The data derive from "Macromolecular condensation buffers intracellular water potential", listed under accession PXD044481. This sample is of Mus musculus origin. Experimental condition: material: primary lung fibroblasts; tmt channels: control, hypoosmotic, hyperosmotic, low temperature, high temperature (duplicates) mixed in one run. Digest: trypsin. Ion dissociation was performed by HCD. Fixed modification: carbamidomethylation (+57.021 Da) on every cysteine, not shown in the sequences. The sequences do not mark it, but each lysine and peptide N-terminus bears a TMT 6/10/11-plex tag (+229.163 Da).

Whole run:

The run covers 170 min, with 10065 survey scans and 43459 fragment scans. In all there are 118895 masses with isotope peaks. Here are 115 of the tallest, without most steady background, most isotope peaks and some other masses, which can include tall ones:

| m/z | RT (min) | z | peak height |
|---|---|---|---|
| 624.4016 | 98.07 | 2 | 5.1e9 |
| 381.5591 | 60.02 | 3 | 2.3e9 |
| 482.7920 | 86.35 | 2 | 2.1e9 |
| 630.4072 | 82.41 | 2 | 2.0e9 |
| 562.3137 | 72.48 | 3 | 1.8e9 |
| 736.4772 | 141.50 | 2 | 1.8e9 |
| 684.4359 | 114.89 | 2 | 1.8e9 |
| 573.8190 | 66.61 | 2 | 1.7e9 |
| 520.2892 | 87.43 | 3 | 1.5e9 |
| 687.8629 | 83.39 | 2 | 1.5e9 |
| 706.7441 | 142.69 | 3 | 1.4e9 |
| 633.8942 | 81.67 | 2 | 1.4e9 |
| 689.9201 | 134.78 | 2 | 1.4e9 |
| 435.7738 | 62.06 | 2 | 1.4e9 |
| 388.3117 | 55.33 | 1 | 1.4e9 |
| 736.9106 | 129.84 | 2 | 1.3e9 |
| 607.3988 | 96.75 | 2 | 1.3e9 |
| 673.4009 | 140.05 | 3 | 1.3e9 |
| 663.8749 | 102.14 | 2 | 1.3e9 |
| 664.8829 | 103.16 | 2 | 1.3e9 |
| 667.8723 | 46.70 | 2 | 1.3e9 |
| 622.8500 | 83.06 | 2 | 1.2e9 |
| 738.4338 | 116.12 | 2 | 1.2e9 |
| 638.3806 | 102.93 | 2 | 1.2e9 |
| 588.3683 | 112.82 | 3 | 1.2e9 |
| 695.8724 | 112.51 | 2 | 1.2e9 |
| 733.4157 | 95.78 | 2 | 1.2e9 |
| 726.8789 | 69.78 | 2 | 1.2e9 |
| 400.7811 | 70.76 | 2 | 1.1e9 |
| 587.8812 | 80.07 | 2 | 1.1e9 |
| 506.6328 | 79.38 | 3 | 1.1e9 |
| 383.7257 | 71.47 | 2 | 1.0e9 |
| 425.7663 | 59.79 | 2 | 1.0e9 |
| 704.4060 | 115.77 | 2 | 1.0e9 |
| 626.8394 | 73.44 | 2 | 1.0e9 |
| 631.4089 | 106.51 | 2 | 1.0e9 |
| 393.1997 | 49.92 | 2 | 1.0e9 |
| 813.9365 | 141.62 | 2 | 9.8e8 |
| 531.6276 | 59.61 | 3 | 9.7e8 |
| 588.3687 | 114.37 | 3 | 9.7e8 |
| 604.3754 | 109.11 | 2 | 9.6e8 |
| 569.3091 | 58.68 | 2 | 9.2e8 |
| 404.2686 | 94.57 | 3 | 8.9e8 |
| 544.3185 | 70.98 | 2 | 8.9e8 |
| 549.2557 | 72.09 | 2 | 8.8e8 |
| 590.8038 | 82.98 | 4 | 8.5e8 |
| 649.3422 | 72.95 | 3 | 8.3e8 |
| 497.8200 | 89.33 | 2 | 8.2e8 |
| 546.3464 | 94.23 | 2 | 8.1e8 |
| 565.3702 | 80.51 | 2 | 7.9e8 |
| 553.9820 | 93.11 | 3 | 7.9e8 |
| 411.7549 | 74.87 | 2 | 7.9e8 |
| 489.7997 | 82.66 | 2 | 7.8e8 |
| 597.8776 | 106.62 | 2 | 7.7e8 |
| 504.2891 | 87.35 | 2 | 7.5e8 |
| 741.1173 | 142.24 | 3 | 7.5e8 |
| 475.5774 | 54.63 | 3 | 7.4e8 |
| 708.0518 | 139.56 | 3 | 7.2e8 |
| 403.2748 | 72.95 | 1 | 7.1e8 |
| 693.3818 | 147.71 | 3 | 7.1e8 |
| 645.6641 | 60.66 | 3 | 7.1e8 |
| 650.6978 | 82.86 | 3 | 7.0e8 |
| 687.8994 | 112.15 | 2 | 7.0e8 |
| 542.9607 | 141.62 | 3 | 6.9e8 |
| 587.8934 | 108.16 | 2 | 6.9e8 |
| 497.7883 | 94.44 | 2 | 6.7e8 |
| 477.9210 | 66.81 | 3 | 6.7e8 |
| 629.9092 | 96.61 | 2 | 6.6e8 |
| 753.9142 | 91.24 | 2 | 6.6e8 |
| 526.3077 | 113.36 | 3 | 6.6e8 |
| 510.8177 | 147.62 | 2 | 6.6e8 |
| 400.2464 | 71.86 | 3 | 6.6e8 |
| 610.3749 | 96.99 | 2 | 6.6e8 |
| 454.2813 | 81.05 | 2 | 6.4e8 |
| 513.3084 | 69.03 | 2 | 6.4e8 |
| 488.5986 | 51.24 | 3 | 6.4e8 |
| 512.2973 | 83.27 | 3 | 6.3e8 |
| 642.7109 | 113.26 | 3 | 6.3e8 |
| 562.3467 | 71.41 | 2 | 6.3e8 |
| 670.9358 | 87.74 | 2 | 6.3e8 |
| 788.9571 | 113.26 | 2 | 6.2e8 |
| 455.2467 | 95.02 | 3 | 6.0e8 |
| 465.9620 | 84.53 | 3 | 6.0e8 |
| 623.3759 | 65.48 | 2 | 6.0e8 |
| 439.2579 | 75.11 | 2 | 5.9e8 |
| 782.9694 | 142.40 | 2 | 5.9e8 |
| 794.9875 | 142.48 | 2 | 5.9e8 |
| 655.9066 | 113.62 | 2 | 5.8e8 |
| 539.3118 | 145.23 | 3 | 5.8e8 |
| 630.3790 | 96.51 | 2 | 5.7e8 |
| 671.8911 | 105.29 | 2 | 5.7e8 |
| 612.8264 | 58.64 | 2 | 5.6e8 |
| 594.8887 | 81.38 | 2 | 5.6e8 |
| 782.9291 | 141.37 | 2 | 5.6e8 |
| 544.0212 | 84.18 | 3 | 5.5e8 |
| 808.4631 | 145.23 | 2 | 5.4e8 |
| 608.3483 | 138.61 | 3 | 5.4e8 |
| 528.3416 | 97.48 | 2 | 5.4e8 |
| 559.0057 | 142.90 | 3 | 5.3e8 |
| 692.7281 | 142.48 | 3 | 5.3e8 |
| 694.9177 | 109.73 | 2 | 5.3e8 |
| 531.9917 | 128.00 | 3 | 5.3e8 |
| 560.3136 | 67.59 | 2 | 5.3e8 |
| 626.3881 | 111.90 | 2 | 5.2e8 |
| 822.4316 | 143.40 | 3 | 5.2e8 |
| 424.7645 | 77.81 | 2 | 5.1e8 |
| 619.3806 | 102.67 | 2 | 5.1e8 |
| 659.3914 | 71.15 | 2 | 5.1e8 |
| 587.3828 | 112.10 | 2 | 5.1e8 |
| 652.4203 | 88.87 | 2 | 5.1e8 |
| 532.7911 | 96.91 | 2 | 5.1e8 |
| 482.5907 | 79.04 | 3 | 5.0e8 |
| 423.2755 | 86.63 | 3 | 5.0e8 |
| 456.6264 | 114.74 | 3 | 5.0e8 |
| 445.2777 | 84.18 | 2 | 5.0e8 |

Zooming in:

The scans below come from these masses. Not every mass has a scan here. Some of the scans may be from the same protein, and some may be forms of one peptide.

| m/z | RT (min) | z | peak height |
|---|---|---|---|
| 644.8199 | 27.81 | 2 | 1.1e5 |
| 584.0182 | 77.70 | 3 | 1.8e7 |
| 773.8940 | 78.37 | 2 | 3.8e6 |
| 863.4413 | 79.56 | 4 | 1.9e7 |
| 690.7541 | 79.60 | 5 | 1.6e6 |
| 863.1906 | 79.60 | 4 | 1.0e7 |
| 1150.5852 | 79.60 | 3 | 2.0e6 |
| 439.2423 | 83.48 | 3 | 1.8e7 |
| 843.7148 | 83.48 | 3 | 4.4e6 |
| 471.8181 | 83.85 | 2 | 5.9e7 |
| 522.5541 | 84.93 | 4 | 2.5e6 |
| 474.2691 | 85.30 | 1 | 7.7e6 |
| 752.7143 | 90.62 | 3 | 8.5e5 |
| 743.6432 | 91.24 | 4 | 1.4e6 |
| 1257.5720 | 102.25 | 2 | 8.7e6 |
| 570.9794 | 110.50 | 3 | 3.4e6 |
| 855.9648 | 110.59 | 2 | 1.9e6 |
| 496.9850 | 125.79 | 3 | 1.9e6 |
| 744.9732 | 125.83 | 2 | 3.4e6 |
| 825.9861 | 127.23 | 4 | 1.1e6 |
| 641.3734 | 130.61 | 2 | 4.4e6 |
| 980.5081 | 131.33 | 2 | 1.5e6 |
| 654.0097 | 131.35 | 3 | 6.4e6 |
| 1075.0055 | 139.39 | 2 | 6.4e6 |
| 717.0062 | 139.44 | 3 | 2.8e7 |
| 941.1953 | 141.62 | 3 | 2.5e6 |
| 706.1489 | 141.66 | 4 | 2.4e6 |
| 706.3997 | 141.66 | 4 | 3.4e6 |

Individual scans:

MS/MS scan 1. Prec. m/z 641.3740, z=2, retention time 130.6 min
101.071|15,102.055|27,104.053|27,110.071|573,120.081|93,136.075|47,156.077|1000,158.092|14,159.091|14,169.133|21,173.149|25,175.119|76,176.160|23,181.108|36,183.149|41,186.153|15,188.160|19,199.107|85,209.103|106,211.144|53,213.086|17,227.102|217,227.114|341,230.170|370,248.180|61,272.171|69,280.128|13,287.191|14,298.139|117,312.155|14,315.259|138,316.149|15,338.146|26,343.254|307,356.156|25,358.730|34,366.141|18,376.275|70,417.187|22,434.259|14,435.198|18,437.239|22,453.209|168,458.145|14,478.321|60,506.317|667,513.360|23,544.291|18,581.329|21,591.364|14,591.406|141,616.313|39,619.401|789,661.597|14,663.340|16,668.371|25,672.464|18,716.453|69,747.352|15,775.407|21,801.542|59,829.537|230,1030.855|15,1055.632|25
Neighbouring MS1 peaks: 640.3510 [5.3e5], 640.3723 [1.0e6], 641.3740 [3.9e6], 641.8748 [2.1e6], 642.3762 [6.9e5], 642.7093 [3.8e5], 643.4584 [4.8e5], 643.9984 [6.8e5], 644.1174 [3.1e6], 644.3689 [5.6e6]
Annotation: 175.119 = y1 +R, 453.209 = y3 +DY, 663.340 = y5 +PL, 343.254 = b1 +I, 506.317 = b2 +Y, 619.401 = b3 +I, 716.453 = b4 +P, 829.537 = b5 +L, 158.092 = y1-NH3, 435.198 = y3-H2O, 315.259 = a1, 478.321 = a2, 591.406 = a3, 801.542 = a5, 183.149 = int. IP-CO, 211.144 = int. IP, 136.075 = immonium Y, 230.170 = cleaved tag
Top candidate: IYIPLDYR, probability 90%
Source protein: Transmembrane phosphatase with tensin homology (Tpte, G5E8H5)

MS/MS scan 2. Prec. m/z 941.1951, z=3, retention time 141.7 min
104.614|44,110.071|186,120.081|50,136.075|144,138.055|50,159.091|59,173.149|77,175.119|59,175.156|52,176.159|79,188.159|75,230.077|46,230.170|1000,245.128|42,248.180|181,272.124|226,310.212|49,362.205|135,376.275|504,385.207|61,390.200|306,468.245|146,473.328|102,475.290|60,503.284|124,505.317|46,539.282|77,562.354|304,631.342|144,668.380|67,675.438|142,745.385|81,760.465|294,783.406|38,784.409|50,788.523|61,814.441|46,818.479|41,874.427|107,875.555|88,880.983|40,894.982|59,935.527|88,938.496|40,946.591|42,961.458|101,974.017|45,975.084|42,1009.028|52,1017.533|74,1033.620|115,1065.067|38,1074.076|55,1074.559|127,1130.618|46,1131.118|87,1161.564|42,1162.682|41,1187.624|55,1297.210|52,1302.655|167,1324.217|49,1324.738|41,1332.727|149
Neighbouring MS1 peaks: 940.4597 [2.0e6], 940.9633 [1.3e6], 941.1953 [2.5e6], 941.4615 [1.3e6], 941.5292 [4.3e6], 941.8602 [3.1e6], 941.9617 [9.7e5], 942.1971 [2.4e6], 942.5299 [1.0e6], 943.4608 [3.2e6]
Annotation: 376.275 = y1 +K, 562.354 = y2 +W, 675.438 = y3 +L, 788.523 = y4 +L, 875.555 = y5 +S, 946.591 = y6 +A, 1033.620 = y7 +S, 760.465 = y9++ +KE, 390.200 = b1 +C, 503.284 = b2 +L, 631.342 = b3 +Q, 745.385 = b4 +N, 874.427 = b5 +E, 961.458 = b6 +S, 1187.624 = b8 +LI, 1302.655 = b9 +D, 894.982 = b11++ +KE, 938.496 = b12++ +S, 974.017 = b13++ +A, 1017.533 = b14++ +S, 1074.076 = b15++ +L, 1130.618 = b16++ +L, 1065.067 = b15-H2O++, 362.205 = a1, 475.290 = a2, 935.527 = precursor-NH3+++, 159.091 = immonium W, 230.170 = cleaved tag, 1131.118 = b16++ isotope
Top candidate: CLQNESLIDKESASLLWK, probability 99%
Source protein: Protein transport protein Sec16A (Sec16a, E9QAT4)

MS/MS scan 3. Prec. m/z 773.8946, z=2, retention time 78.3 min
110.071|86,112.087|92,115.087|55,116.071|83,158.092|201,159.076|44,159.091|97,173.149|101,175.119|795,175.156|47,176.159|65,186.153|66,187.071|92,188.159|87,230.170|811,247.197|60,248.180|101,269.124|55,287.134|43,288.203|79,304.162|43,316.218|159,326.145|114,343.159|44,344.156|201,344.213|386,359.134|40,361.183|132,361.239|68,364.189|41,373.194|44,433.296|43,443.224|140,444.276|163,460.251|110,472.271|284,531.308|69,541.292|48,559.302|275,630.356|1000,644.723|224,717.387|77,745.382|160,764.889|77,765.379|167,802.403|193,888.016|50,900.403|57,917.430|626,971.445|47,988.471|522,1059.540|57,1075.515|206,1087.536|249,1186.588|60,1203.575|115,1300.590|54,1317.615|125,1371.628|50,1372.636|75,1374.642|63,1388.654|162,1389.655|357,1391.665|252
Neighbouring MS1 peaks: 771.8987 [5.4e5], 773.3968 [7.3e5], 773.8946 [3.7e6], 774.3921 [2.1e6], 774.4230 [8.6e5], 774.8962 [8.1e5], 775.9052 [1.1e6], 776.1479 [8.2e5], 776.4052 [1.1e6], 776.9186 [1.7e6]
Annotation: 175.119 = y1 +R, 304.162 = y2 +E, 361.183 = y3 +G, 460.251 = y4 +V, 630.356 = y6 +AV, 373.194 = y7++ +D, 1075.515 = y10 +SWG, 1203.575 = y11 +Q, 344.213 = b1 +N, 472.271 = b2 +Q, 559.302 = b3 +S, 745.382 = b4 +W, 802.403 = b5 +G, 917.430 = b6 +D, 988.471 = b7 +A, 1087.536 = b8 +V, 158.092 = y1-NH3, 287.134 = y2-NH3, 344.156 = y3-NH3, 443.224 = y4-NH3, 364.189 = y7-H2O++, 541.292 = b3-H2O, 900.403 = b6-NH3, 971.445 = b7-NH3, 316.218 = a1, 444.276 = a2, 531.308 = a3, 717.387 = a4, 1059.540 = a8, 764.889 = precursor-H2O++, 765.379 = precursor-NH3++, 159.076 = int. DA-CO, 187.071 = int. DA, 343.159 = int. GDAV, 359.134 = int. WGD, 112.087 = immonium R-NH3, 159.091 = immonium W, 230.170 = cleaved tag
Top candidate: NQSWGDAVVGER, probability 99%
Source protein: Protein transport protein Sec16A (Sec16a, E9QAT4)

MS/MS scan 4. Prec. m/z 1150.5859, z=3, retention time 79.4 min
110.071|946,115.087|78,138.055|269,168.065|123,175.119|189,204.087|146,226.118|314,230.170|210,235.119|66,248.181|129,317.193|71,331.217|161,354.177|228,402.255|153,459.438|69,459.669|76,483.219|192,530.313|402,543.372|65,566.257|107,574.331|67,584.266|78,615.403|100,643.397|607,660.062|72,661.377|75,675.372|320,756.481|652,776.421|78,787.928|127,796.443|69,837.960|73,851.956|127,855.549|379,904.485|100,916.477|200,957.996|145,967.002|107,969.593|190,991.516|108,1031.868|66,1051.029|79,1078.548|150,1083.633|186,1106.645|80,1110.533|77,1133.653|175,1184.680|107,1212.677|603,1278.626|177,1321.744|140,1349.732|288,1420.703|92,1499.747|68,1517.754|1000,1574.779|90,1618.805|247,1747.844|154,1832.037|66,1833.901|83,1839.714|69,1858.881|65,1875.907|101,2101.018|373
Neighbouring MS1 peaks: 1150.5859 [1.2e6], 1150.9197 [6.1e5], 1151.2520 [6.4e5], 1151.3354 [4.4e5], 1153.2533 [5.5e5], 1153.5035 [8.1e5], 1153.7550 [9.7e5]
Annotation: 175.119 = y1 +R, 317.193 = y3 +AA, 574.331 = y6 +GTV, 675.372 = y7 +T, 776.421 = y8 +T, 904.485 = y10 +GA, 991.516 = y11 +S, 1078.548 = y12 +S, 1278.626 = y14 +EA, 1420.703 = y16 +AA, 1517.754 = y17 +P, 1618.805 = y18 +T, 1747.844 = y19 +E, 1875.907 = y20 +Q, 2101.018 = y22 +PQ, 331.217 = b1 +T, 402.255 = b2 +A, 530.313 = b3 +Q, 643.397 = b4 +I, 756.481 = b5 +I, 855.549 = b6 +V, 969.593 = b7 +N, 1083.633 = b8 +N, 1212.677 = b9 +E, 1349.732 = b10 +H, 787.928 = b12++ +PQ, 851.956 = b13++ +Q, 916.477 = b14++ +E, 967.002 = b15++ +T, 1499.747 = y17-H2O, 1858.881 = y20-NH3, 1110.533 = y23-H2O++, 957.996 = b15-H2O++, 615.403 = a4, 1184.680 = a9, 1321.744 = a10, 226.118 = int. PQ, 235.119 = int. HP, 354.177 = int. PQQ, 483.219 = int. PQQE, 584.266 = int. PQQET, 110.071 = immonium H, 230.170 = cleaved tag
Top candidate: TAQIIVNNEHPQQETPAAEASSGATTGTVAAR, probability 99%
Source protein: EGF-containing fibulin-like extracellular matrix protein 1 (Efemp1, Q8BPB5)

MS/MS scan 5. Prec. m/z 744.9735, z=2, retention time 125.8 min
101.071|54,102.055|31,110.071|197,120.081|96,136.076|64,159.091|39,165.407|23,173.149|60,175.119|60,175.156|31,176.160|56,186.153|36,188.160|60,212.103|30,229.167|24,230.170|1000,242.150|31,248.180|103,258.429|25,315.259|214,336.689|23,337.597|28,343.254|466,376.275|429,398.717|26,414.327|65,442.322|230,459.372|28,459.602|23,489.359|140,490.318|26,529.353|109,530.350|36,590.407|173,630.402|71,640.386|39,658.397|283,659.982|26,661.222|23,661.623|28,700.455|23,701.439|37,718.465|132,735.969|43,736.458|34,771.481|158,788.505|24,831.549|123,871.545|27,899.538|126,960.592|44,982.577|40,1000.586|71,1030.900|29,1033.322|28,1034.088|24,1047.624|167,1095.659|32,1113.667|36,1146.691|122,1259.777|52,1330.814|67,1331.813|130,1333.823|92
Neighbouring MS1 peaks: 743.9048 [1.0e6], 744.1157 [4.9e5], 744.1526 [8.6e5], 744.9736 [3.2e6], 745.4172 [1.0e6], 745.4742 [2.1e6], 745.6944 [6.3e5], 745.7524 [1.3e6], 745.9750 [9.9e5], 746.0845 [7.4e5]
Annotation: 376.275 = y1 +K, 489.359 = y2 +L, 590.407 = y3 +T, 718.465 = y4 +Q, 831.549 = y5 +I, 960.592 = y6 +E, 1047.624 = y7 +S, 1146.691 = y8 +V, 343.254 = b1 +L, 442.322 = b2 +V, 529.353 = b3 +S, 658.397 = b4 +E, 771.481 = b5 +I, 899.538 = b6 +Q, 1000.586 = b7 +T, 1113.667 = b8 +L, 700.455 = y4-H2O, 701.439 = y4-NH3, 640.386 = b4-H2O, 982.577 = b7-H2O, 1095.659 = b8-H2O, 315.259 = a1, 414.327 = a2, 630.402 = a4, 871.545 = a6, 735.969 = precursor-H2O++, 736.458 = precursor-NH3++, 242.150 = int. IQ, 101.071 = immonium Q, 102.055 = immonium E, 230.170 = cleaved tag
Top candidate: LVSEIQTLK, probability 99%
Source protein: Tax1-binding protein 1 homolog (Tax1bp1, Q3UKC1)

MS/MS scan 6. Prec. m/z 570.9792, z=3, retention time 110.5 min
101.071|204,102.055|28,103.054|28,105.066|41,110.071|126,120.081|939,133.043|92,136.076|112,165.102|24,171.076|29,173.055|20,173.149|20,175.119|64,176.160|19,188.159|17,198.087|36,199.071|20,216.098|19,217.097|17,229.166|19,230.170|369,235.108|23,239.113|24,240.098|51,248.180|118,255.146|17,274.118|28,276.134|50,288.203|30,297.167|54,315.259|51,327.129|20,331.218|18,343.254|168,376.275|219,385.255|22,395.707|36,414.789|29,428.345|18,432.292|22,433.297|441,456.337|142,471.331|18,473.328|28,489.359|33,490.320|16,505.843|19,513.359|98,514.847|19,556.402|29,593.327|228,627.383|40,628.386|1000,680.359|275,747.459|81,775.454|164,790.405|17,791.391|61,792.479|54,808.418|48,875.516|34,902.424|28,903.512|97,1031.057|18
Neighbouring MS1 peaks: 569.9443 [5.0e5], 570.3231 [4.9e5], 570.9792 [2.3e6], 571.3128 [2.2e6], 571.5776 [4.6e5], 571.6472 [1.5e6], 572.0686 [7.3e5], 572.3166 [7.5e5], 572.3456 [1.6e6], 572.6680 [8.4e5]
Annotation: 376.275 = y1 +K, 433.297 = y2 +G, 593.327 = y3 +C, 297.167 = y3++, 680.359 = y4 +S, 808.418 = y5 +Q, 343.254 = b1 +L, 456.337 = b2 +L, 513.359 = b3 +G, 628.386 = b4 +D, 775.454 = b5 +F, 903.512 = b6 +Q, 790.405 = y5-H2O, 791.391 = y5-NH3, 395.707 = y5-H2O++, 315.259 = a1, 428.345 = a2, 747.459 = a5, 875.516 = a6, 173.055 = int. GD, 198.087 = int. QS-H2O, 216.098 = int. QS, 276.134 = int. FQ, 101.071 = immonium Q, 120.081 = immonium F, 133.043 = immonium C(cam), 230.170 = cleaved tag
Top candidate: LLGDFQQSCGK, probability 99%
Source protein: Guanine nucleotide-binding protein-like 3 (Gnl3, Q8CI11)

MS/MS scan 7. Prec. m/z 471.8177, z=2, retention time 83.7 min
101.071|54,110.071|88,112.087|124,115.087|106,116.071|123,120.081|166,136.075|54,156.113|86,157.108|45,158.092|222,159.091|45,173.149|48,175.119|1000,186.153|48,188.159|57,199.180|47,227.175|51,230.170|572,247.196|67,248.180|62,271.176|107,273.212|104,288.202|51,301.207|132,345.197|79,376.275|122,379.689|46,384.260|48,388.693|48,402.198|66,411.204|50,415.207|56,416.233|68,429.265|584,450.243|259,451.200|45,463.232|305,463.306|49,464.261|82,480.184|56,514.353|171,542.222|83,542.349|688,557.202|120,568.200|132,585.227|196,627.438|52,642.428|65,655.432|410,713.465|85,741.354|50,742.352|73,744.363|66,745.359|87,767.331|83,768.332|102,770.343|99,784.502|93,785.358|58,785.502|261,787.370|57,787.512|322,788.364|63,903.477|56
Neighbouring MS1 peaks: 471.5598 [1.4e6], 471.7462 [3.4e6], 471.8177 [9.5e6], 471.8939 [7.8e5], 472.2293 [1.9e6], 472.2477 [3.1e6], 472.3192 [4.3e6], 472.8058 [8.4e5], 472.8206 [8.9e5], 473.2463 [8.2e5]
Annotation: 175.119 = y1 +R, 288.202 = y2 +L, 642.428 = y6, 301.207 = b1 +A, 542.349 = b4 +AVA, 655.432 = b5 +L, 157.108 = y1-H2O, 158.092 = y1-NH3, 271.176 = y2-NH3, 384.260 = y3-NH3, 273.212 = a1, 514.353 = a4, 627.438 = a5, 463.306 = precursor-NH3++, 112.087 = immonium R-NH3, 230.170 = cleaved tag
Top candidate: AAVALLR, probability 30%
Source protein: Iron-sulfur cluster assembly factor IBA57, mitochondrial (Iba57, Q8CAK1), if the peptide is right

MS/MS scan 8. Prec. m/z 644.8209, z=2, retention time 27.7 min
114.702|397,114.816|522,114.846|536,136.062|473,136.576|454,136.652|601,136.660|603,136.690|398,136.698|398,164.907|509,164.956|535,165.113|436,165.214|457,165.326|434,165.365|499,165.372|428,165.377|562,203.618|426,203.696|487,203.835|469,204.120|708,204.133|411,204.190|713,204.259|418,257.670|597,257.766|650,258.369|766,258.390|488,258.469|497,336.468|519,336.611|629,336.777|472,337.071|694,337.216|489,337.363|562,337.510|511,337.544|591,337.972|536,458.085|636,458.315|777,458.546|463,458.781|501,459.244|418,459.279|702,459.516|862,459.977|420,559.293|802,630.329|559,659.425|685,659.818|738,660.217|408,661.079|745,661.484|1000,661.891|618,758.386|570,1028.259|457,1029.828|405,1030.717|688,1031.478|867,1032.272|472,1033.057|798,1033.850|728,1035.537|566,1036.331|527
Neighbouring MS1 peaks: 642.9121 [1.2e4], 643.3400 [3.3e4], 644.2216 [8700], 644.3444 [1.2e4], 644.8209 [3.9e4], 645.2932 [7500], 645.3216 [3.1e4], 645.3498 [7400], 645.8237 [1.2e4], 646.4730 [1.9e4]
Annotation: none
Top candidate: no reliable match

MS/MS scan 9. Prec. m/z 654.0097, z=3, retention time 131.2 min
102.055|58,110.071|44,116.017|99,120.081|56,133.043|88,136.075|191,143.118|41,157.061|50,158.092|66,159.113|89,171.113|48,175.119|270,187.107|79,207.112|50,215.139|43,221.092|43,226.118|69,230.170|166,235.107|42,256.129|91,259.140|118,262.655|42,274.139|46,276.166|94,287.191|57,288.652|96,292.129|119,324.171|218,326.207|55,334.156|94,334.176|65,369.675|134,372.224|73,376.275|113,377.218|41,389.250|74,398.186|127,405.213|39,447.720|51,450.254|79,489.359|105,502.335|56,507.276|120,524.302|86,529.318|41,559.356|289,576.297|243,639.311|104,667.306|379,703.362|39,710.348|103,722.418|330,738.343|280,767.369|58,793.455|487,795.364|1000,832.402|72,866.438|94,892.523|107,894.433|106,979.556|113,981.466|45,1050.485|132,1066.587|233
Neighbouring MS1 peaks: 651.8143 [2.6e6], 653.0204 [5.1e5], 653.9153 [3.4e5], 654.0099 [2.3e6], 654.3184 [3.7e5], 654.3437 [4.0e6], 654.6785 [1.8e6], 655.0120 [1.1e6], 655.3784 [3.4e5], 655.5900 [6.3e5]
Annotation: 175.119 = y1 +R, 276.166 = y2 +T, 389.250 = y3 +L, 502.335 = y4 +L, 559.356 = y5 +G, 722.418 = y6 +Y, 793.455 = y7 +A, 892.523 = y8 +V, 979.556 = y9 +S, 1066.587 = y10 +S, 287.191 = b1 +G, 450.254 = b2 +Y, 507.276 = b3 +G, 667.306 = b4 +C, 738.343 = b5 +A, 795.364 = b6 +G, 894.433 = b7 +V, 981.466 = b8 +S, 158.092 = y1-NH3, 259.140 = y2-NH3, 372.224 = y3-NH3, 1050.485 = b9-H2O, 639.311 = a4, 710.348 = a5, 767.369 = a6, 866.438 = a7, 143.118 = int. VA-CO, 159.113 = int. VS-CO, 171.113 = int. VA, 187.107 = int. VS, 207.112 = int. AY-CO, 215.139 = int. LT, 221.092 = int. YG, 235.107 = int. AY, 256.129 = int. VSS-H2O, 274.139 = int. VSS, 292.129 = int. AYG, 334.176 = int. VAY, 405.213 = int. AYGL, 133.043 = immonium C(cam), 136.075 = immonium Y, 230.170 = cleaved tag
Top candidate: GYGCAGVSSVAYGLLTR, probability 99%
Source protein: Glutaryl-CoA dehydrogenase, mitochondrial (Gcdh, Q60759)

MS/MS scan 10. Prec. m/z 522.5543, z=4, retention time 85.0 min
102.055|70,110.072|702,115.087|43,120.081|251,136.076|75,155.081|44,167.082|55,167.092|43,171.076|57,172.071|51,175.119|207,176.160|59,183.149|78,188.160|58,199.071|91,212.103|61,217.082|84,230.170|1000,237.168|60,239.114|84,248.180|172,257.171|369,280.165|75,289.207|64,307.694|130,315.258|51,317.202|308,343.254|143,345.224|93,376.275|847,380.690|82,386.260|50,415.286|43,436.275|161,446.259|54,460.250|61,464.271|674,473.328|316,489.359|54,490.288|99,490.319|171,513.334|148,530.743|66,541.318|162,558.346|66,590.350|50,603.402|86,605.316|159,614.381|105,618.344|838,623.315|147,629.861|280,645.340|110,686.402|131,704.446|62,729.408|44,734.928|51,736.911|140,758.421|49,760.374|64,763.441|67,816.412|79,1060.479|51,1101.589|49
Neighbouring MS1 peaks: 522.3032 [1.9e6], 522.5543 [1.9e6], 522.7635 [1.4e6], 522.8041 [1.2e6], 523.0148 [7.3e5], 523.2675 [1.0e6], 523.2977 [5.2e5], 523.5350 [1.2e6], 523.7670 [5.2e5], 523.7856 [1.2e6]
Annotation: 376.275 = y1 +K, 513.334 = y2 +H, 257.171 = y2++, 614.381 = y3 +T, 307.694 = y3++, 729.408 = y4 +D, 629.861 = y7++ +GKD, 686.402 = y8++ +L, 734.928 = y9++ +P, 490.288 = y9+++, 763.441 = y10++ +G, 317.202 = b1 +S, 464.271 = b2 +F, 618.344 = b4 +PG, 736.911 = b10++, 446.259 = b2-H2O, 289.207 = a1, 436.275 = a2, 590.350 = a4, 155.081 = int. PG, 199.071 = int. DT-H2O, 217.082 = int. DT, 239.114 = int. TH, 415.286 = int. GK, 645.340 = int. GKDD, 110.072 = immonium H, 120.081 = immonium F, 230.170 = cleaved tag
Top candidate: SFPGPLGKDDTHK as its M+1 isotope, probability 99%
Source protein: Protein transport protein Sec16A (Sec16a, E9QAT4)

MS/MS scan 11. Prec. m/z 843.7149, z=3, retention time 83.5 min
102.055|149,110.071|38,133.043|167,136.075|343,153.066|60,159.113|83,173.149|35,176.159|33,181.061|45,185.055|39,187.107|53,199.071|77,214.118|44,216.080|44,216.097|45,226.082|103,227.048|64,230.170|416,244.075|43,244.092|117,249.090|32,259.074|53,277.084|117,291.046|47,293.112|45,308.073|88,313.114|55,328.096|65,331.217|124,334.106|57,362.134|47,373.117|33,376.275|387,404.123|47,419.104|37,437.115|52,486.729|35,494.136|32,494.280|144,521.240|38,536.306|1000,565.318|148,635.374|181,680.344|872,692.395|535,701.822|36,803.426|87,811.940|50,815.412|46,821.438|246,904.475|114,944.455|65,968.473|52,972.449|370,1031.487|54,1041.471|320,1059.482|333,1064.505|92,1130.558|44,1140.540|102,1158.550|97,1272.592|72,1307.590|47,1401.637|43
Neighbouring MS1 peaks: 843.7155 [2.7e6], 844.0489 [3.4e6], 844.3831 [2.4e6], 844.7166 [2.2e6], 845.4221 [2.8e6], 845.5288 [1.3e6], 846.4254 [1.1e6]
Annotation: 376.275 = y1 +K, 536.306 = y2 +C, 635.374 = y3 +V, 692.395 = y4 +G, 821.438 = y5 +E, 968.473 = y6 +M[Oxidation], 331.217 = b1 +T, 494.280 = b2 +Y, 565.318 = b3 +A, 680.344 = b4 +D, 972.449 = b6 +YE, 1059.482 = b7 +S, 1158.550 = b8 +V, 1272.592 = b9 +N, 1401.637 = b10 +E, 803.426 = y5-H2O, 904.475 = y6-CH4SO, 1064.505 = y7-CH4SO, 1307.590 = y9-CH4SO, 1041.471 = b7-H2O, 1140.540 = b8-H2O, 944.455 = a6, 1031.487 = a7, 1130.558 = a8, 159.113 = int. SV-CO, 187.107 = int. SV, 214.118 = int. VN, 216.097 = int. NE-CO, 226.082 = int. NE-H2O, 244.092 = int. NE, 249.090 = int. M[Oxidation]E-CO, 259.074 = int. M[Oxidation]E-H2O, 277.084 = int. M[Oxidation]E, 293.112 = int. YE, 308.073 = int. CM[Oxidation], 334.106 = int. M[Oxidation]EG, 404.123 = int. NEC, 419.104 = int. ECM[Oxidation]-H2O, 437.115 = int. ECM[Oxidation], 494.136 = int. CM[Oxidation]EG, 102.055 = immonium E, 133.043 = immonium C(cam), 136.075 = immonium Y, 230.170 = cleaved tag
Top candidate: TYADYESVNECM[Oxidation]EGVCK, probability 99%
Source protein: Enhancer of rudimentary homolog (Erh, P84089)

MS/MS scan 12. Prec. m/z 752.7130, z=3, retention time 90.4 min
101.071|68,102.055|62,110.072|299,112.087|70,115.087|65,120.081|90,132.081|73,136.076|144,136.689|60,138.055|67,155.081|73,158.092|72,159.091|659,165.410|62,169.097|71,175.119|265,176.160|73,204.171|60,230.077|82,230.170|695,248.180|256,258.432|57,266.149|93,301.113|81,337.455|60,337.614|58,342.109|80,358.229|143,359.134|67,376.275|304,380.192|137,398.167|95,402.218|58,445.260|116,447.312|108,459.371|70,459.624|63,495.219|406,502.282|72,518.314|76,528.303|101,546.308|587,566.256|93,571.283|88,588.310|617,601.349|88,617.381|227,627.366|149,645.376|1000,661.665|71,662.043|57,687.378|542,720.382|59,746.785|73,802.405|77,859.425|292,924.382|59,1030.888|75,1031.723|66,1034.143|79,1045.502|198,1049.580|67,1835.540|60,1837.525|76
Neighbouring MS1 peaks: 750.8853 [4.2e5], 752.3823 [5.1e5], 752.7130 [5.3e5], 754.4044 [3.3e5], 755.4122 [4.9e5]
Annotation: 175.119 = y1 +R, 588.310 = y6, 687.378 = y7 +V, 802.405 = y8 +D, 859.425 = y9 +G, 1045.502 = y10 +W, 358.229 = b1 +Q, 445.260 = b2 +S, 546.308 = b3 +T, 645.376 = b4 +V, 158.092 = y1-NH3, 571.283 = y6-NH3, 528.303 = b3-H2O, 627.366 = b4-H2O, 518.314 = a3, 617.381 = a4, 155.081 = int. PG, 169.097 = int. PA, 230.077 = int. ND, 266.149 = int. PPA, 301.113 = int. AND, 359.134 = int. WGD, 380.192 = int. PPAN, 398.167 = int. PAND, 495.219 = int. PPAND, 566.256 = int. PPANDA, 101.071 = immonium Q, 112.087 = immonium R-NH3, 159.091 = immonium W, 230.170 = cleaved tag
Top candidate: QSTVPPANDAWGDVPGTGTR as its M+1 isotope, probability 98%
Source protein: Protein transport protein Sec16A (Sec16a, E9QAT4)

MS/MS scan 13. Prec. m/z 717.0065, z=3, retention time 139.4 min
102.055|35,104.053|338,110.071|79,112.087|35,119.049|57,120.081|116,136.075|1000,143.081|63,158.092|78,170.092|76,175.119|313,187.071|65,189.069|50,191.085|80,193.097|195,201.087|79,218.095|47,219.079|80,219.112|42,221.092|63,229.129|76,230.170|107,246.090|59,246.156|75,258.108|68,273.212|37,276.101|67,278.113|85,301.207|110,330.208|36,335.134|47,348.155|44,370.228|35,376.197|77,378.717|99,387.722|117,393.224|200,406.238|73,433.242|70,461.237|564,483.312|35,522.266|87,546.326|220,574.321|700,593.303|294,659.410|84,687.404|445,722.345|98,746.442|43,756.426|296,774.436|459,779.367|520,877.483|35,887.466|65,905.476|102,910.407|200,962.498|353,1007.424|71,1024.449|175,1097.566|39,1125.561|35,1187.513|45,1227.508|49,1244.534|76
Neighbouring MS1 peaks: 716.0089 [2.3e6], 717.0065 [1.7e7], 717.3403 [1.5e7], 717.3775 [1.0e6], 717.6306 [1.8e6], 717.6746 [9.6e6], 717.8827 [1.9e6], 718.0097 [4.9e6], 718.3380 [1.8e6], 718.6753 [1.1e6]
Annotation: 175.119 = y1 +R, 246.156 = y2 +A, 393.224 = y3 +F, 522.266 = y4 +E, 593.303 = y5 +A, 722.345 = y6 +E, 779.367 = y7 +G, 910.407 = y8 +M, 1024.449 = y9 +N, 1187.513 = y10 +Y, 1244.534 = y11 +G, 301.207 = b1 +A, 461.237 = b2 +C, 574.321 = b3 +L, 687.404 = b4 +I, 774.436 = b5 +S, 905.476 = b6 +M, 962.498 = b7 +G, 1125.561 = b8 +Y, 158.092 = y1-NH3, 229.129 = y2-NH3, 376.197 = y3-NH3, 1007.424 = y9-NH3, 1227.508 = y11-NH3, 756.426 = b5-H2O, 887.466 = b6-H2O, 273.212 = a1, 433.242 = a2, 546.326 = a3, 659.410 = a4, 746.442 = a5, 877.483 = a6, 1097.566 = a8, 187.071 = int. GE, 189.069 = int. MG, 191.085 = int. SM-CO, 193.097 = int. GY-CO, 201.087 = int. EA, 218.095 = int. NM-CO, 219.079 = int. SM, 219.112 = int. FA, 221.092 = int. GY, 246.090 = int. NM, 258.108 = int. GEA, 276.101 = int. SMG, 278.113 = int. YN, 335.134 = int. GYN, 348.155 = int. AEF, 102.055 = immonium E, 104.053 = immonium M, 112.087 = immonium R-NH3, 120.081 = immonium F, 136.075 = immonium Y, 230.170 = cleaved tag
Top candidate: ACLISMGYNMGEAEFAR, probability 99%
Source protein: F-actin cross-linking protein (Actn1, A1BN54)

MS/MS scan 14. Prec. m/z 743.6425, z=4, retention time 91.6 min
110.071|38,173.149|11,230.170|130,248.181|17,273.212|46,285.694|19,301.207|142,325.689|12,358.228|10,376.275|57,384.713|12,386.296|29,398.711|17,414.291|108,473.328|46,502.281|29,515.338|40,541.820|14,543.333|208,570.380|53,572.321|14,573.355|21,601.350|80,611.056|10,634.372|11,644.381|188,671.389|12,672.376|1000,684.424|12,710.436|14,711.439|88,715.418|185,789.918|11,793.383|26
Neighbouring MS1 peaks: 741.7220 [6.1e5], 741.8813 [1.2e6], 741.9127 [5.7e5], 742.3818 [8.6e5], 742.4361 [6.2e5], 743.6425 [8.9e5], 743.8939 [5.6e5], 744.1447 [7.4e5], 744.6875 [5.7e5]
Annotation: 376.275 = y1 +K, 473.328 = y2 +P, 570.380 = y3 +P, 285.694 = y3++, 684.424 = y4 +N, 789.918 = y13++, 358.228 = b1 +Q, 502.281 = b3 +GS, 601.350 = b4 +V, 573.355 = a4, 230.170 = cleaved tag
Top candidate: QGSVPPLQNQDPPGASENLENPPK, probability 90%
Source protein: Protein transport protein Sec16A (Sec16a, E9QAT4)

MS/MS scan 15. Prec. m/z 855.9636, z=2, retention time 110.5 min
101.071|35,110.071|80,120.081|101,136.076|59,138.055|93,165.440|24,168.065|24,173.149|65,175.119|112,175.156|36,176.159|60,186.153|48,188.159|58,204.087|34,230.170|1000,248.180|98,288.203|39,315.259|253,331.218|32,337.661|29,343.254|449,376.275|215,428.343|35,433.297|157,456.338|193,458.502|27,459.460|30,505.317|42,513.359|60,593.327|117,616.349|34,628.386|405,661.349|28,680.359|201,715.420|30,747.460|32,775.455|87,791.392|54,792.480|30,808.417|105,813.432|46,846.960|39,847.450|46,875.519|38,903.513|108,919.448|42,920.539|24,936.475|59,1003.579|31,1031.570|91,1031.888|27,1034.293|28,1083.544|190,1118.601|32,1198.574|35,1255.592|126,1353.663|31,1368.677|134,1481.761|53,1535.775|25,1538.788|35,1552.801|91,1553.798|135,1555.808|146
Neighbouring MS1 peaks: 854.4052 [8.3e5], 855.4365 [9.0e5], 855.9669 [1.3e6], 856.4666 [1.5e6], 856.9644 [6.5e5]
Same neutral mass as scan 6, in a different charge state and at about the same time. The peaks in common include scan 6's b4, b5, b6, y1, y2, y3, y4 and y5.
Annotation: 376.275 = y1 +K, 433.297 = y2 +G, 593.327 = y3 +C, 680.359 = y4 +S, 808.417 = y5 +Q, 936.475 = y6 +Q, 1083.544 = y7 +F, 1198.574 = y8 +D, 1255.592 = y9 +G, 1368.677 = y10 +L, 343.254 = b1 +L, 456.338 = b2 +L, 513.359 = b3 +G, 628.386 = b4 +D, 775.455 = b5 +F, 903.513 = b6 +Q, 1031.570 = b7 +Q, 1118.601 = b8 +S, 791.392 = y5-NH3, 919.448 = y6-NH3, 315.259 = a1, 428.343 = a2, 747.460 = a5, 875.519 = a6, 1003.579 = a7, 846.960 = precursor-H2O++, 847.450 = precursor-NH3++, 101.071 = immonium Q, 120.081 = immonium F, 230.170 = cleaved tag
Top candidate: LLGDFQQSCGK, probability 99%
Source protein: Guanine nucleotide-binding protein-like 3 (Gnl3, Q8CI11)

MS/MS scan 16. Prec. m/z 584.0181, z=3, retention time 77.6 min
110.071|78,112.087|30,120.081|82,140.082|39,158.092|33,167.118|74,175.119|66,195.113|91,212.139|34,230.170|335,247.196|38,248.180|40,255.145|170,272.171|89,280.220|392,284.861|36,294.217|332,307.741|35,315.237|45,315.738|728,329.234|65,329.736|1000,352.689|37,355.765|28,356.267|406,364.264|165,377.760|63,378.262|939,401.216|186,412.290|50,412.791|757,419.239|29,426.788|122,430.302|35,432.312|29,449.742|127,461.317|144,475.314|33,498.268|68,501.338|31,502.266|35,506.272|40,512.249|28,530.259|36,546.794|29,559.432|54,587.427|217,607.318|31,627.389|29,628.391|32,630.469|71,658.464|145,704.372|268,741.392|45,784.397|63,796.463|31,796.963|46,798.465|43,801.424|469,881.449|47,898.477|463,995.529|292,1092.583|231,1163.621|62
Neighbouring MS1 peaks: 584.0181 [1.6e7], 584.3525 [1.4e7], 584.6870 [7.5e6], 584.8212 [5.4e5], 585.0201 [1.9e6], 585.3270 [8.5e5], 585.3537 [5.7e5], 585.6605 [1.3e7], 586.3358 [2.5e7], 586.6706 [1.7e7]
Annotation: 175.119 = y1 +R, 272.171 = y2 +P, 419.239 = y3 +F, 506.272 = y4 +S, 607.318 = y5 +T, 704.372 = y6 +P, 352.689 = y6++, 801.424 = y7 +P, 401.216 = y7++, 898.477 = y8 +P, 449.742 = y8++, 995.529 = y9 +P, 498.268 = y9++, 1092.583 = y10 +P, 546.794 = y10++, 1163.621 = y11 +A, 587.427 = b1 +K, 294.217 = b1++, 658.464 = b2 +A, 329.736 = b2++, 378.262 = b3++ +P, 426.788 = b4++ +P, 475.314 = b5++ +P, 158.092 = y1-NH3, 255.145 = y2-NH3, 784.397 = y7-NH3, 881.449 = y8-NH3, 559.432 = a1, 630.469 = a2, 167.118 = int. PP-CO, 195.113 = int. PP, 530.259 = int. PPTSF, 112.087 = immonium R-NH3, 120.081 = immonium F, 230.170 = cleaved tag
Top candidate: KAPPPPPTSFPR, probability 99%
Source protein: Protein transport protein Sec16A (Sec16a, E9QAT4)

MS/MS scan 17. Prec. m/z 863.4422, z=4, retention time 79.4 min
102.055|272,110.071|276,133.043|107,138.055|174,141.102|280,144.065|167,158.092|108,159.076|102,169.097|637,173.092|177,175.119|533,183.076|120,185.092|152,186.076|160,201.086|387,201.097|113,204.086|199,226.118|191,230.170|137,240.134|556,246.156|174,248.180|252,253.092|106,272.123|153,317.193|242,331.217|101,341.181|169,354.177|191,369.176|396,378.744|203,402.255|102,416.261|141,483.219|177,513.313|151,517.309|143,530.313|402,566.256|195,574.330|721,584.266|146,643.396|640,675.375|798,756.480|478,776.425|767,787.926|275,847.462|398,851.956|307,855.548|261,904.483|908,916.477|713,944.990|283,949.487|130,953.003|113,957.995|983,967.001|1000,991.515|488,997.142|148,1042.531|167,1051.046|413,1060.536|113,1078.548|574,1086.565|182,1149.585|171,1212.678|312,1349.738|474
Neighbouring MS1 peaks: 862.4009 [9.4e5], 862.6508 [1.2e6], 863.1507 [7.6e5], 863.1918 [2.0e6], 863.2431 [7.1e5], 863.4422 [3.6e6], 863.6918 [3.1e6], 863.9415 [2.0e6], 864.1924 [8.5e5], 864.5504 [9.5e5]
Annotation: 175.119 = y1 +R, 246.156 = y2 +A, 317.193 = y3 +A, 416.261 = y4 +V, 517.309 = y5 +T, 574.330 = y6 +G, 675.375 = y7 +T, 776.425 = y8 +T, 847.462 = y9 +A, 904.483 = y10 +G, 991.515 = y11 +S, 1078.548 = y12 +S, 1149.585 = y13 +A, 331.217 = b1 +T, 402.255 = b2 +A, 530.313 = b3 +Q, 643.396 = b4 +I, 756.480 = b5 +I, 855.548 = b6 +V, 1212.678 = b9 +NNE, 1349.738 = b10 +H, 787.926 = b12++ +PQ, 851.956 = b13++ +Q, 916.477 = b14++ +E, 967.001 = b15++ +T, 1051.046 = b17++ +PA, 1086.565 = b18++ +A, 158.092 = y1-NH3, 1060.536 = y12-H2O, 957.995 = b15-H2O++, 1042.531 = b17-NH3++, 141.102 = int. PA-CO, 159.076 = int. AS, 169.097 = int. PA, 173.092 = int. AT, 183.076 = int. AE-H2O, 201.086 = int. AE, 226.118 = int. PQ, 240.134 = int. PAA, 272.123 = int. AAE, 341.181 = int. TPAA, 354.177 = int. PQQ, 369.176 = int. PAAE, 483.219 = int. PQQE, 584.266 = int. PQQET, 102.055 = immonium E, 110.071 = immonium H, 230.170 = cleaved tag
Top candidate: TAQIIVNNEHPQQETPAAEASSGATTGTVAAR as its M+1 isotope, probability 99%
Source protein: EGF-containing fibulin-like extracellular matrix protein 1 (Efemp1, Q8BPB5)

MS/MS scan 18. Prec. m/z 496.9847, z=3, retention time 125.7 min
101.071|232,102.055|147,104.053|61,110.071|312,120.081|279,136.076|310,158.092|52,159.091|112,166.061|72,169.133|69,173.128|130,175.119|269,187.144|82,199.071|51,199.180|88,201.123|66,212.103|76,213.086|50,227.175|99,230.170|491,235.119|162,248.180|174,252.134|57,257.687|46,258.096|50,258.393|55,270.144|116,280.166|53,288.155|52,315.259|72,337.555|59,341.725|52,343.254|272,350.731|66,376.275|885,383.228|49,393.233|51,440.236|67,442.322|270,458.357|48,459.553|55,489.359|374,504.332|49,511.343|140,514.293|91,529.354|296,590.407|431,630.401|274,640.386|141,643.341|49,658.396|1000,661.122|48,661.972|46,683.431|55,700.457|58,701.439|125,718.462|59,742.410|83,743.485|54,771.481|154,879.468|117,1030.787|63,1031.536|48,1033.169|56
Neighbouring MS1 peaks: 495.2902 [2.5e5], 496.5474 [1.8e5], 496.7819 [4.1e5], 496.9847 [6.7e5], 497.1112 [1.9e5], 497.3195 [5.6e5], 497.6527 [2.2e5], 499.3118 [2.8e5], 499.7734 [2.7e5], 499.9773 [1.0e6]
Same neutral mass as scan 5, in a different charge state and at about the same time. The peaks in common include scan 5's b2, b3, b4, b5, y1, y2, y3 and y4.
Annotation: 376.275 = y1 +K, 489.359 = y2 +L, 590.407 = y3 +T, 718.462 = y4 +Q, 343.254 = b1 +L, 442.322 = b2 +V, 529.354 = b3 +S, 658.396 = b4 +E, 771.481 = b5 +I, 700.457 = y4-H2O, 701.439 = y4-NH3, 350.731 = y4-H2O++, 511.343 = b3-H2O, 640.386 = b4-H2O, 315.259 = a1, 630.401 = a4, 743.485 = a5, 101.071 = immonium Q, 102.055 = immonium E, 230.170 = cleaved tag
Top candidate: LVSEIQTLK, probability 99%
Source protein: Tax1-binding protein 1 homolog (Tax1bp1, Q3UKC1)

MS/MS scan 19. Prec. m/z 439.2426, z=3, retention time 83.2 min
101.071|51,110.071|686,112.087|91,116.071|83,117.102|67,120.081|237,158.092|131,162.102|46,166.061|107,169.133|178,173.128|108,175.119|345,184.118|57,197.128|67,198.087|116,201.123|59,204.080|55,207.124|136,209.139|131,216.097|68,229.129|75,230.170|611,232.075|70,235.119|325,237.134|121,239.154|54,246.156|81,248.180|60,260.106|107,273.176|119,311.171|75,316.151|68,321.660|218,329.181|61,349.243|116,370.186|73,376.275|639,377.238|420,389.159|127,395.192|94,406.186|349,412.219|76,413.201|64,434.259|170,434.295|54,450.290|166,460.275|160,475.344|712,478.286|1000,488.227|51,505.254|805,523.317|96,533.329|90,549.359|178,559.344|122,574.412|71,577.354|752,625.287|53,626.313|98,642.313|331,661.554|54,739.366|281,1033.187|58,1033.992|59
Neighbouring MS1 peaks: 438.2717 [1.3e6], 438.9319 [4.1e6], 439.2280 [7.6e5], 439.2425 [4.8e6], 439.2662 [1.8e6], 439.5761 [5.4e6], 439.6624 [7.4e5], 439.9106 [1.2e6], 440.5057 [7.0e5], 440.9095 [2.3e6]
Annotation: 175.119 = y1 +R, 246.156 = y2 +A, 406.186 = y3 +C, 505.254 = y4 +V, 642.313 = y5 +H, 321.660 = y5++, 739.366 = y6 +P, 370.186 = y6++, 377.238 = b1 +F, 478.286 = b2 +T, 577.354 = b3 +V, 158.092 = y1-NH3, 229.129 = y2-NH3, 389.159 = y3-NH3, 488.227 = y4-NH3, 625.287 = y5-NH3, 460.275 = b2-H2O, 559.344 = b3-H2O, 349.243 = a1, 450.290 = a2, 549.359 = a3, 169.133 = int. VP-CO, 173.128 = int. TV-CO, 197.128 = int. VP, 201.123 = int. TV, 204.080 = int. CA-CO, 207.124 = int. PH-CO, 209.139 = int. HV-CO, 232.075 = int. CA, 235.119 = int. PH, 237.134 = int. HV, 260.106 = int. VC, 110.071 = immonium H, 112.087 = immonium R-NH3, 120.081 = immonium F, 230.170 = cleaved tag
Top candidate: FTVPHVCAR, probability 99%
Source protein: Protein transport protein Sec16A (Sec16a, E9QAT4)

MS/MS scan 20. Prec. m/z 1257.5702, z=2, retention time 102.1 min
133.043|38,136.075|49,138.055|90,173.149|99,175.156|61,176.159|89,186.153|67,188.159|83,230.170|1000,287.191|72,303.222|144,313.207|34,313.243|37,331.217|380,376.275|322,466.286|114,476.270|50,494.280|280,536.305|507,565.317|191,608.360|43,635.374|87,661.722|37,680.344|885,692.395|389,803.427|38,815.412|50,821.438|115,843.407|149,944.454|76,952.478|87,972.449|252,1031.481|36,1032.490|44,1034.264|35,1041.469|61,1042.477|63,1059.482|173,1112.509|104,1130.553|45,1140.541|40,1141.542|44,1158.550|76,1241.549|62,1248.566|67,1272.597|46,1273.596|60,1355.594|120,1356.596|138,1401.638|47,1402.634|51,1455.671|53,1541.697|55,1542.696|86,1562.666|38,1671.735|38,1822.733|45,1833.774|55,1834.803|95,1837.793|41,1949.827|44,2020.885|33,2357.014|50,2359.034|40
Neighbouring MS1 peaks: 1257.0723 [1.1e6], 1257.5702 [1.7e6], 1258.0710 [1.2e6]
Annotation: 376.275 = y1 +K, 536.305 = y2 +C, 635.374 = y3 +V, 692.395 = y4 +G, 821.438 = y5 +E, 952.478 = y6 +M, 1112.509 = y7 +C, 1241.549 = y8 +E, 1355.594 = y9 +N, 1541.697 = y11 +SV, 331.217 = b1 +T, 494.280 = b2 +Y, 565.317 = b3 +A, 680.344 = b4 +D, 843.407 = b5 +Y, 972.449 = b6 +E, 1059.482 = b7 +S, 1158.550 = b8 +V, 1272.597 = b9 +N, 1401.638 = b10 +E, 803.427 = y5-H2O, 476.270 = b2-H2O, 1041.469 = b7-H2O, 1140.541 = b8-H2O, 303.222 = a1, 466.286 = a2, 815.412 = a5, 944.454 = a6, 1031.481 = a7, 1130.553 = a8, 1248.566 = precursor-NH3++, 133.043 = immonium C(cam), 136.075 = immonium Y, 230.170 = cleaved tag, 1032.490 = a7 isotope, 1042.477 = b7-H2O isotope, 1141.542 = b8-H2O isotope, 1273.596 = b9 isotope, 1356.596 = y9 isotope, 1402.634 = b10 isotope, 1542.696 = y11 isotope
Top candidate: TYADYESVNECMEGVCK as its M+1 isotope, probability 70% or TYADYESVN[Deamidated]ECMEGVCK, probability 20%
Deamidation and a 13C precursor both add about 1 Da.
Source protein: Enhancer of rudimentary homolog (Erh, P84089)

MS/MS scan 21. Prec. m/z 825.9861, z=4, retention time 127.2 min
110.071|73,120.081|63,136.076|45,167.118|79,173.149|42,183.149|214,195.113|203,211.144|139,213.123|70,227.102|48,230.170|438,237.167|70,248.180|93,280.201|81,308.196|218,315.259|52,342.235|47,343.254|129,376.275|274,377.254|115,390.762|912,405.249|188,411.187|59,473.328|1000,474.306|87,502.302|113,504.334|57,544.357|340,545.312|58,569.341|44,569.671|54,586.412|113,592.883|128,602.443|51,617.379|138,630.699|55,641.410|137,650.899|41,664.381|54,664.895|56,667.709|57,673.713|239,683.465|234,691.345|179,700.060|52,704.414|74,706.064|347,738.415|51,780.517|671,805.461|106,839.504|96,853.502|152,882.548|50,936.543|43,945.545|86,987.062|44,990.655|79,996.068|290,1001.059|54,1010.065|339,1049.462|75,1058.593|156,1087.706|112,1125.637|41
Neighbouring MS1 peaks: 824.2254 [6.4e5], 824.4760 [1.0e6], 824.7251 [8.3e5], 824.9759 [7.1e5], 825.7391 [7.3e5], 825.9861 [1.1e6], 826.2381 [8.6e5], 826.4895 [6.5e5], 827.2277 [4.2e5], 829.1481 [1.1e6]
Annotation: 376.275 = y1 +K, 473.328 = y2 +P, 237.167 = y2++, 586.412 = y3 +L, 683.465 = y4 +P, 342.235 = y4++, 780.517 = y5 +P, 390.762 = y5++, 990.655 = y7 +PL, 1087.706 = y8 +P, 544.357 = y8++, 592.883 = y9++ +P, 641.410 = y10++ +P, 691.345 = b5, 853.502 = b12++, 569.341 = b12+++, 945.545 = b14++ +PS, 630.699 = b14+++, 1010.065 = b15++ +E, 673.713 = b15+++, 1058.593 = b16++ +P, 706.064 = b16+++, 738.415 = b17+++ +P, 936.543 = b14-H2O++, 1001.059 = b15-H2O++, 167.118 = int. PP-CO, 183.149 = int. PL-CO, 195.113 = int. PP, 211.144 = int. PL, 227.102 = int. EP, 308.196 = int. PPL, 405.249 = int. PPPL, 411.187 = int. PSEP, 502.302 = int. PPPLP, 230.170 = cleaved tag, 569.671 = b12+++ isotope
Top candidate: SGTTDKPRPPPLPSEPPPPLPPLPK as its M+1 isotope, probability 99%
Source protein: Cyclin-T1 (Ccnt1, Q9QWV9)

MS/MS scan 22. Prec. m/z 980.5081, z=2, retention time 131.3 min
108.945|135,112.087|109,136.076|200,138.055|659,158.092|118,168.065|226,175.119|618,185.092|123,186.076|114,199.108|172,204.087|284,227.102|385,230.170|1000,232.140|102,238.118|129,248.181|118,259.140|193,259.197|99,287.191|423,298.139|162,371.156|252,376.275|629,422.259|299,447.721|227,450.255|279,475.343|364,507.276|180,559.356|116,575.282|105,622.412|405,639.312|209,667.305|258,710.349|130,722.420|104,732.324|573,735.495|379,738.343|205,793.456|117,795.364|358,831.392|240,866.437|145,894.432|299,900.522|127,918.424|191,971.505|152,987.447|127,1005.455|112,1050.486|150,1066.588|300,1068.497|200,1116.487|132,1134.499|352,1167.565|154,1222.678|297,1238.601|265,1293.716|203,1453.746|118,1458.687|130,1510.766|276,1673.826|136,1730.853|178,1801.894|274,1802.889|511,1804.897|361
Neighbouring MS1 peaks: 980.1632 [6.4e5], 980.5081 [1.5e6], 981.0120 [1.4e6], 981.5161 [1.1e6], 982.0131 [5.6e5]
The same neutral mass as scan 9, at another charge and at about the same time. Recurring here: that scan's b5, b6, b7, y1, y5, y6, y7 and y10.
Annotation: 175.119 = y1 +R, 559.356 = y5, 722.420 = y6 +Y, 793.456 = y7 +A, 1066.588 = y10 +SSV, 1222.678 = y12 +GV, 1293.716 = y13 +A, 1453.746 = y14 +C, 1510.766 = y15 +G, 1673.826 = y16 +Y, 287.191 = b1 +G, 450.255 = b2 +Y, 507.276 = b3 +G, 667.305 = b4 +C, 738.343 = b5 +A, 795.364 = b6 +G, 894.432 = b7 +V, 1068.497 = b9 +SS, 1167.565 = b10 +V, 1238.601 = b11 +A, 1458.687 = b13 +YG, 158.092 = y1-NH3, 259.140 = y2-NH3, 1050.486 = b9-H2O, 259.197 = a1, 422.259 = a2, 639.312 = a4, 710.349 = a5, 866.437 = a7, 971.505 = precursor-H2O++, 112.087 = immonium R-NH3, 136.076 = immonium Y, 230.170 = cleaved tag
Top candidate: GYGCAGVSSVAYGLLTR, probability 99%
Source protein: Glutaryl-CoA dehydrogenase, mitochondrial (Gcdh, Q60759)

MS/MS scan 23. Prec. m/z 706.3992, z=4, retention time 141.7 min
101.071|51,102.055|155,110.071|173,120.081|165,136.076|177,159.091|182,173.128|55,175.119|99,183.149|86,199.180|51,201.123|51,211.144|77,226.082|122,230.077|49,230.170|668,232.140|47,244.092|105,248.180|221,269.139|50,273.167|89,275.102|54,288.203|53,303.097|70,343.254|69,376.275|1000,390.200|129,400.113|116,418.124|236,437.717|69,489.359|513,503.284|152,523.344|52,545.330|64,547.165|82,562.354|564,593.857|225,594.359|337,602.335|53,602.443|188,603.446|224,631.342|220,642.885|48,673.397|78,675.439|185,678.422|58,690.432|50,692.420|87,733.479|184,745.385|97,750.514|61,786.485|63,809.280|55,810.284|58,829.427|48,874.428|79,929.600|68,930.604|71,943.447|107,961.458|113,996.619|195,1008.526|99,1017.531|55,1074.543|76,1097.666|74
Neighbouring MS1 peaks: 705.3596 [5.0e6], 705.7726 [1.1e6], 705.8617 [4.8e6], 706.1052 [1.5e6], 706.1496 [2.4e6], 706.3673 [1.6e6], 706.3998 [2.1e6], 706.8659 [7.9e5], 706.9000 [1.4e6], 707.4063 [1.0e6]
Annotation: 376.275 = y1 +K, 562.354 = y2 +W, 675.439 = y3 +L, 390.200 = b1 +C, 503.284 = b2 +L, 631.342 = b3 +Q, 745.385 = b4 +N, 874.428 = b5 +E, 961.458 = b6 +S, 1074.543 = b7 +L, 1017.531 = b14++, 545.330 = y2-NH3, 273.167 = y2-NH3++, 943.447 = b6-H2O, 1008.526 = b14-H2O++, 602.335 = int. DKE, 101.071 = immonium Q, 102.055 = immonium E, 159.091 = immonium W, 230.170 = cleaved tag
Top candidate: CLQNESLIDKESASLLWK as its M+1 isotope, probability 99%
Source protein: Protein transport protein Sec16A (Sec16a, E9QAT4)

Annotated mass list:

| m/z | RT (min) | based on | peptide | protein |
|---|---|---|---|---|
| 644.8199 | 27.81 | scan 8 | not assigned | - |
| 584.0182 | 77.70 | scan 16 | KAPPPPPTSFPR | Sec16a |
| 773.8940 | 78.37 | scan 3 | NQSWGDAVVGER | Sec16a |
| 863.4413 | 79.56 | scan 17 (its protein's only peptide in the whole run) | TAQIIVNNEHPQQETPAAEASSGATTGTVAAR as its M+1 isotope | Efemp1 (rests on one peptide) |
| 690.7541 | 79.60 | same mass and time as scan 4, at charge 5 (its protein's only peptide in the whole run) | TAQIIVNNEHPQQETPAAEASSGATTGTVAAR | Efemp1 (rests on one peptide) |
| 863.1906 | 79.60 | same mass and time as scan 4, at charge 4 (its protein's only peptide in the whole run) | TAQIIVNNEHPQQETPAAEASSGATTGTVAAR | Efemp1 (rests on one peptide) |
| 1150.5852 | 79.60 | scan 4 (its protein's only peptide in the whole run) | TAQIIVNNEHPQQETPAAEASSGATTGTVAAR | Efemp1 (rests on one peptide) |
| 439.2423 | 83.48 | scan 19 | FTVPHVCAR | Sec16a |
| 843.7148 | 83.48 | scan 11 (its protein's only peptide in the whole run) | TYADYESVNECM[Oxidation]EGVCK | Erh (rests on one peptide) |
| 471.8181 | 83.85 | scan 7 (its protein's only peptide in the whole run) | AAVALLR (only a guess) | Iba57, if the peptide is right (rests on one peptide) |
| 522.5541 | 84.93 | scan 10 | SFPGPLGKDDTHK as its M+1 isotope | Sec16a |
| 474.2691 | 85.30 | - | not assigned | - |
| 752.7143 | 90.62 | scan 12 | QSTVPPANDAWGDVPGTGTR as its M+1 isotope | Sec16a |
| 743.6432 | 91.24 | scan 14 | QGSVPPLQNQDPPGASENLENPPK | Sec16a |
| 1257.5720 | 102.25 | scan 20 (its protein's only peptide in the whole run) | TYADYESVNECMEGVCK as its M+1 isotope (uncertain) | Erh (rests on one peptide) |
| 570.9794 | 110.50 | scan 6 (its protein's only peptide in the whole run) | LLGDFQQSCGK | Gnl3 (rests on one peptide) |
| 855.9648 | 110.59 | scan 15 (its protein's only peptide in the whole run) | LLGDFQQSCGK | Gnl3 (rests on one peptide) |
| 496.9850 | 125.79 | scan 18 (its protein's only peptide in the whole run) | LVSEIQTLK | Tax1bp1 (rests on one peptide) |
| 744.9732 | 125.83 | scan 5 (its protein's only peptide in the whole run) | LVSEIQTLK | Tax1bp1 (rests on one peptide) |
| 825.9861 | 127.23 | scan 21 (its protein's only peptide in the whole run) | SGTTDKPRPPPLPSEPPPPLPPLPK as its M+1 isotope | Ccnt1 (rests on one peptide) |
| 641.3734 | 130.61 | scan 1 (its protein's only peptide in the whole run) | IYIPLDYR | Tpte (rests on one peptide) |
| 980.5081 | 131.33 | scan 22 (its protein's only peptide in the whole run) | GYGCAGVSSVAYGLLTR | Gcdh (rests on one peptide) |
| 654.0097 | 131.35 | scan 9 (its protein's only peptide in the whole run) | GYGCAGVSSVAYGLLTR | Gcdh (rests on one peptide) |
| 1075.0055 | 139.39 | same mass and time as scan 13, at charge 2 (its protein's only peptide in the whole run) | ACLISMGYNMGEAEFAR | Actn1 (rests on one peptide) |
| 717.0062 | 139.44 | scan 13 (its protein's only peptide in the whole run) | ACLISMGYNMGEAEFAR | Actn1 (rests on one peptide) |
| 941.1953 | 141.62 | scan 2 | CLQNESLIDKESASLLWK | Sec16a |
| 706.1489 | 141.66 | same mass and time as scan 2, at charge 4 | CLQNESLIDKESASLLWK | Sec16a |
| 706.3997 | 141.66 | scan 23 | CLQNESLIDKESASLLWK as its M+1 isotope | Sec16a |

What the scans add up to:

- Scans 2, 3, 10, 12, 14, 16, 19 and 23: 7 peptides of Protein transport protein Sec16A (Sec16a, E9QAT4). These scans cover residues 445-464, 796-819, 879-890, 1460-1468, 1511-1523, 1537-1554 and 2171-2182 of its 2357 residues.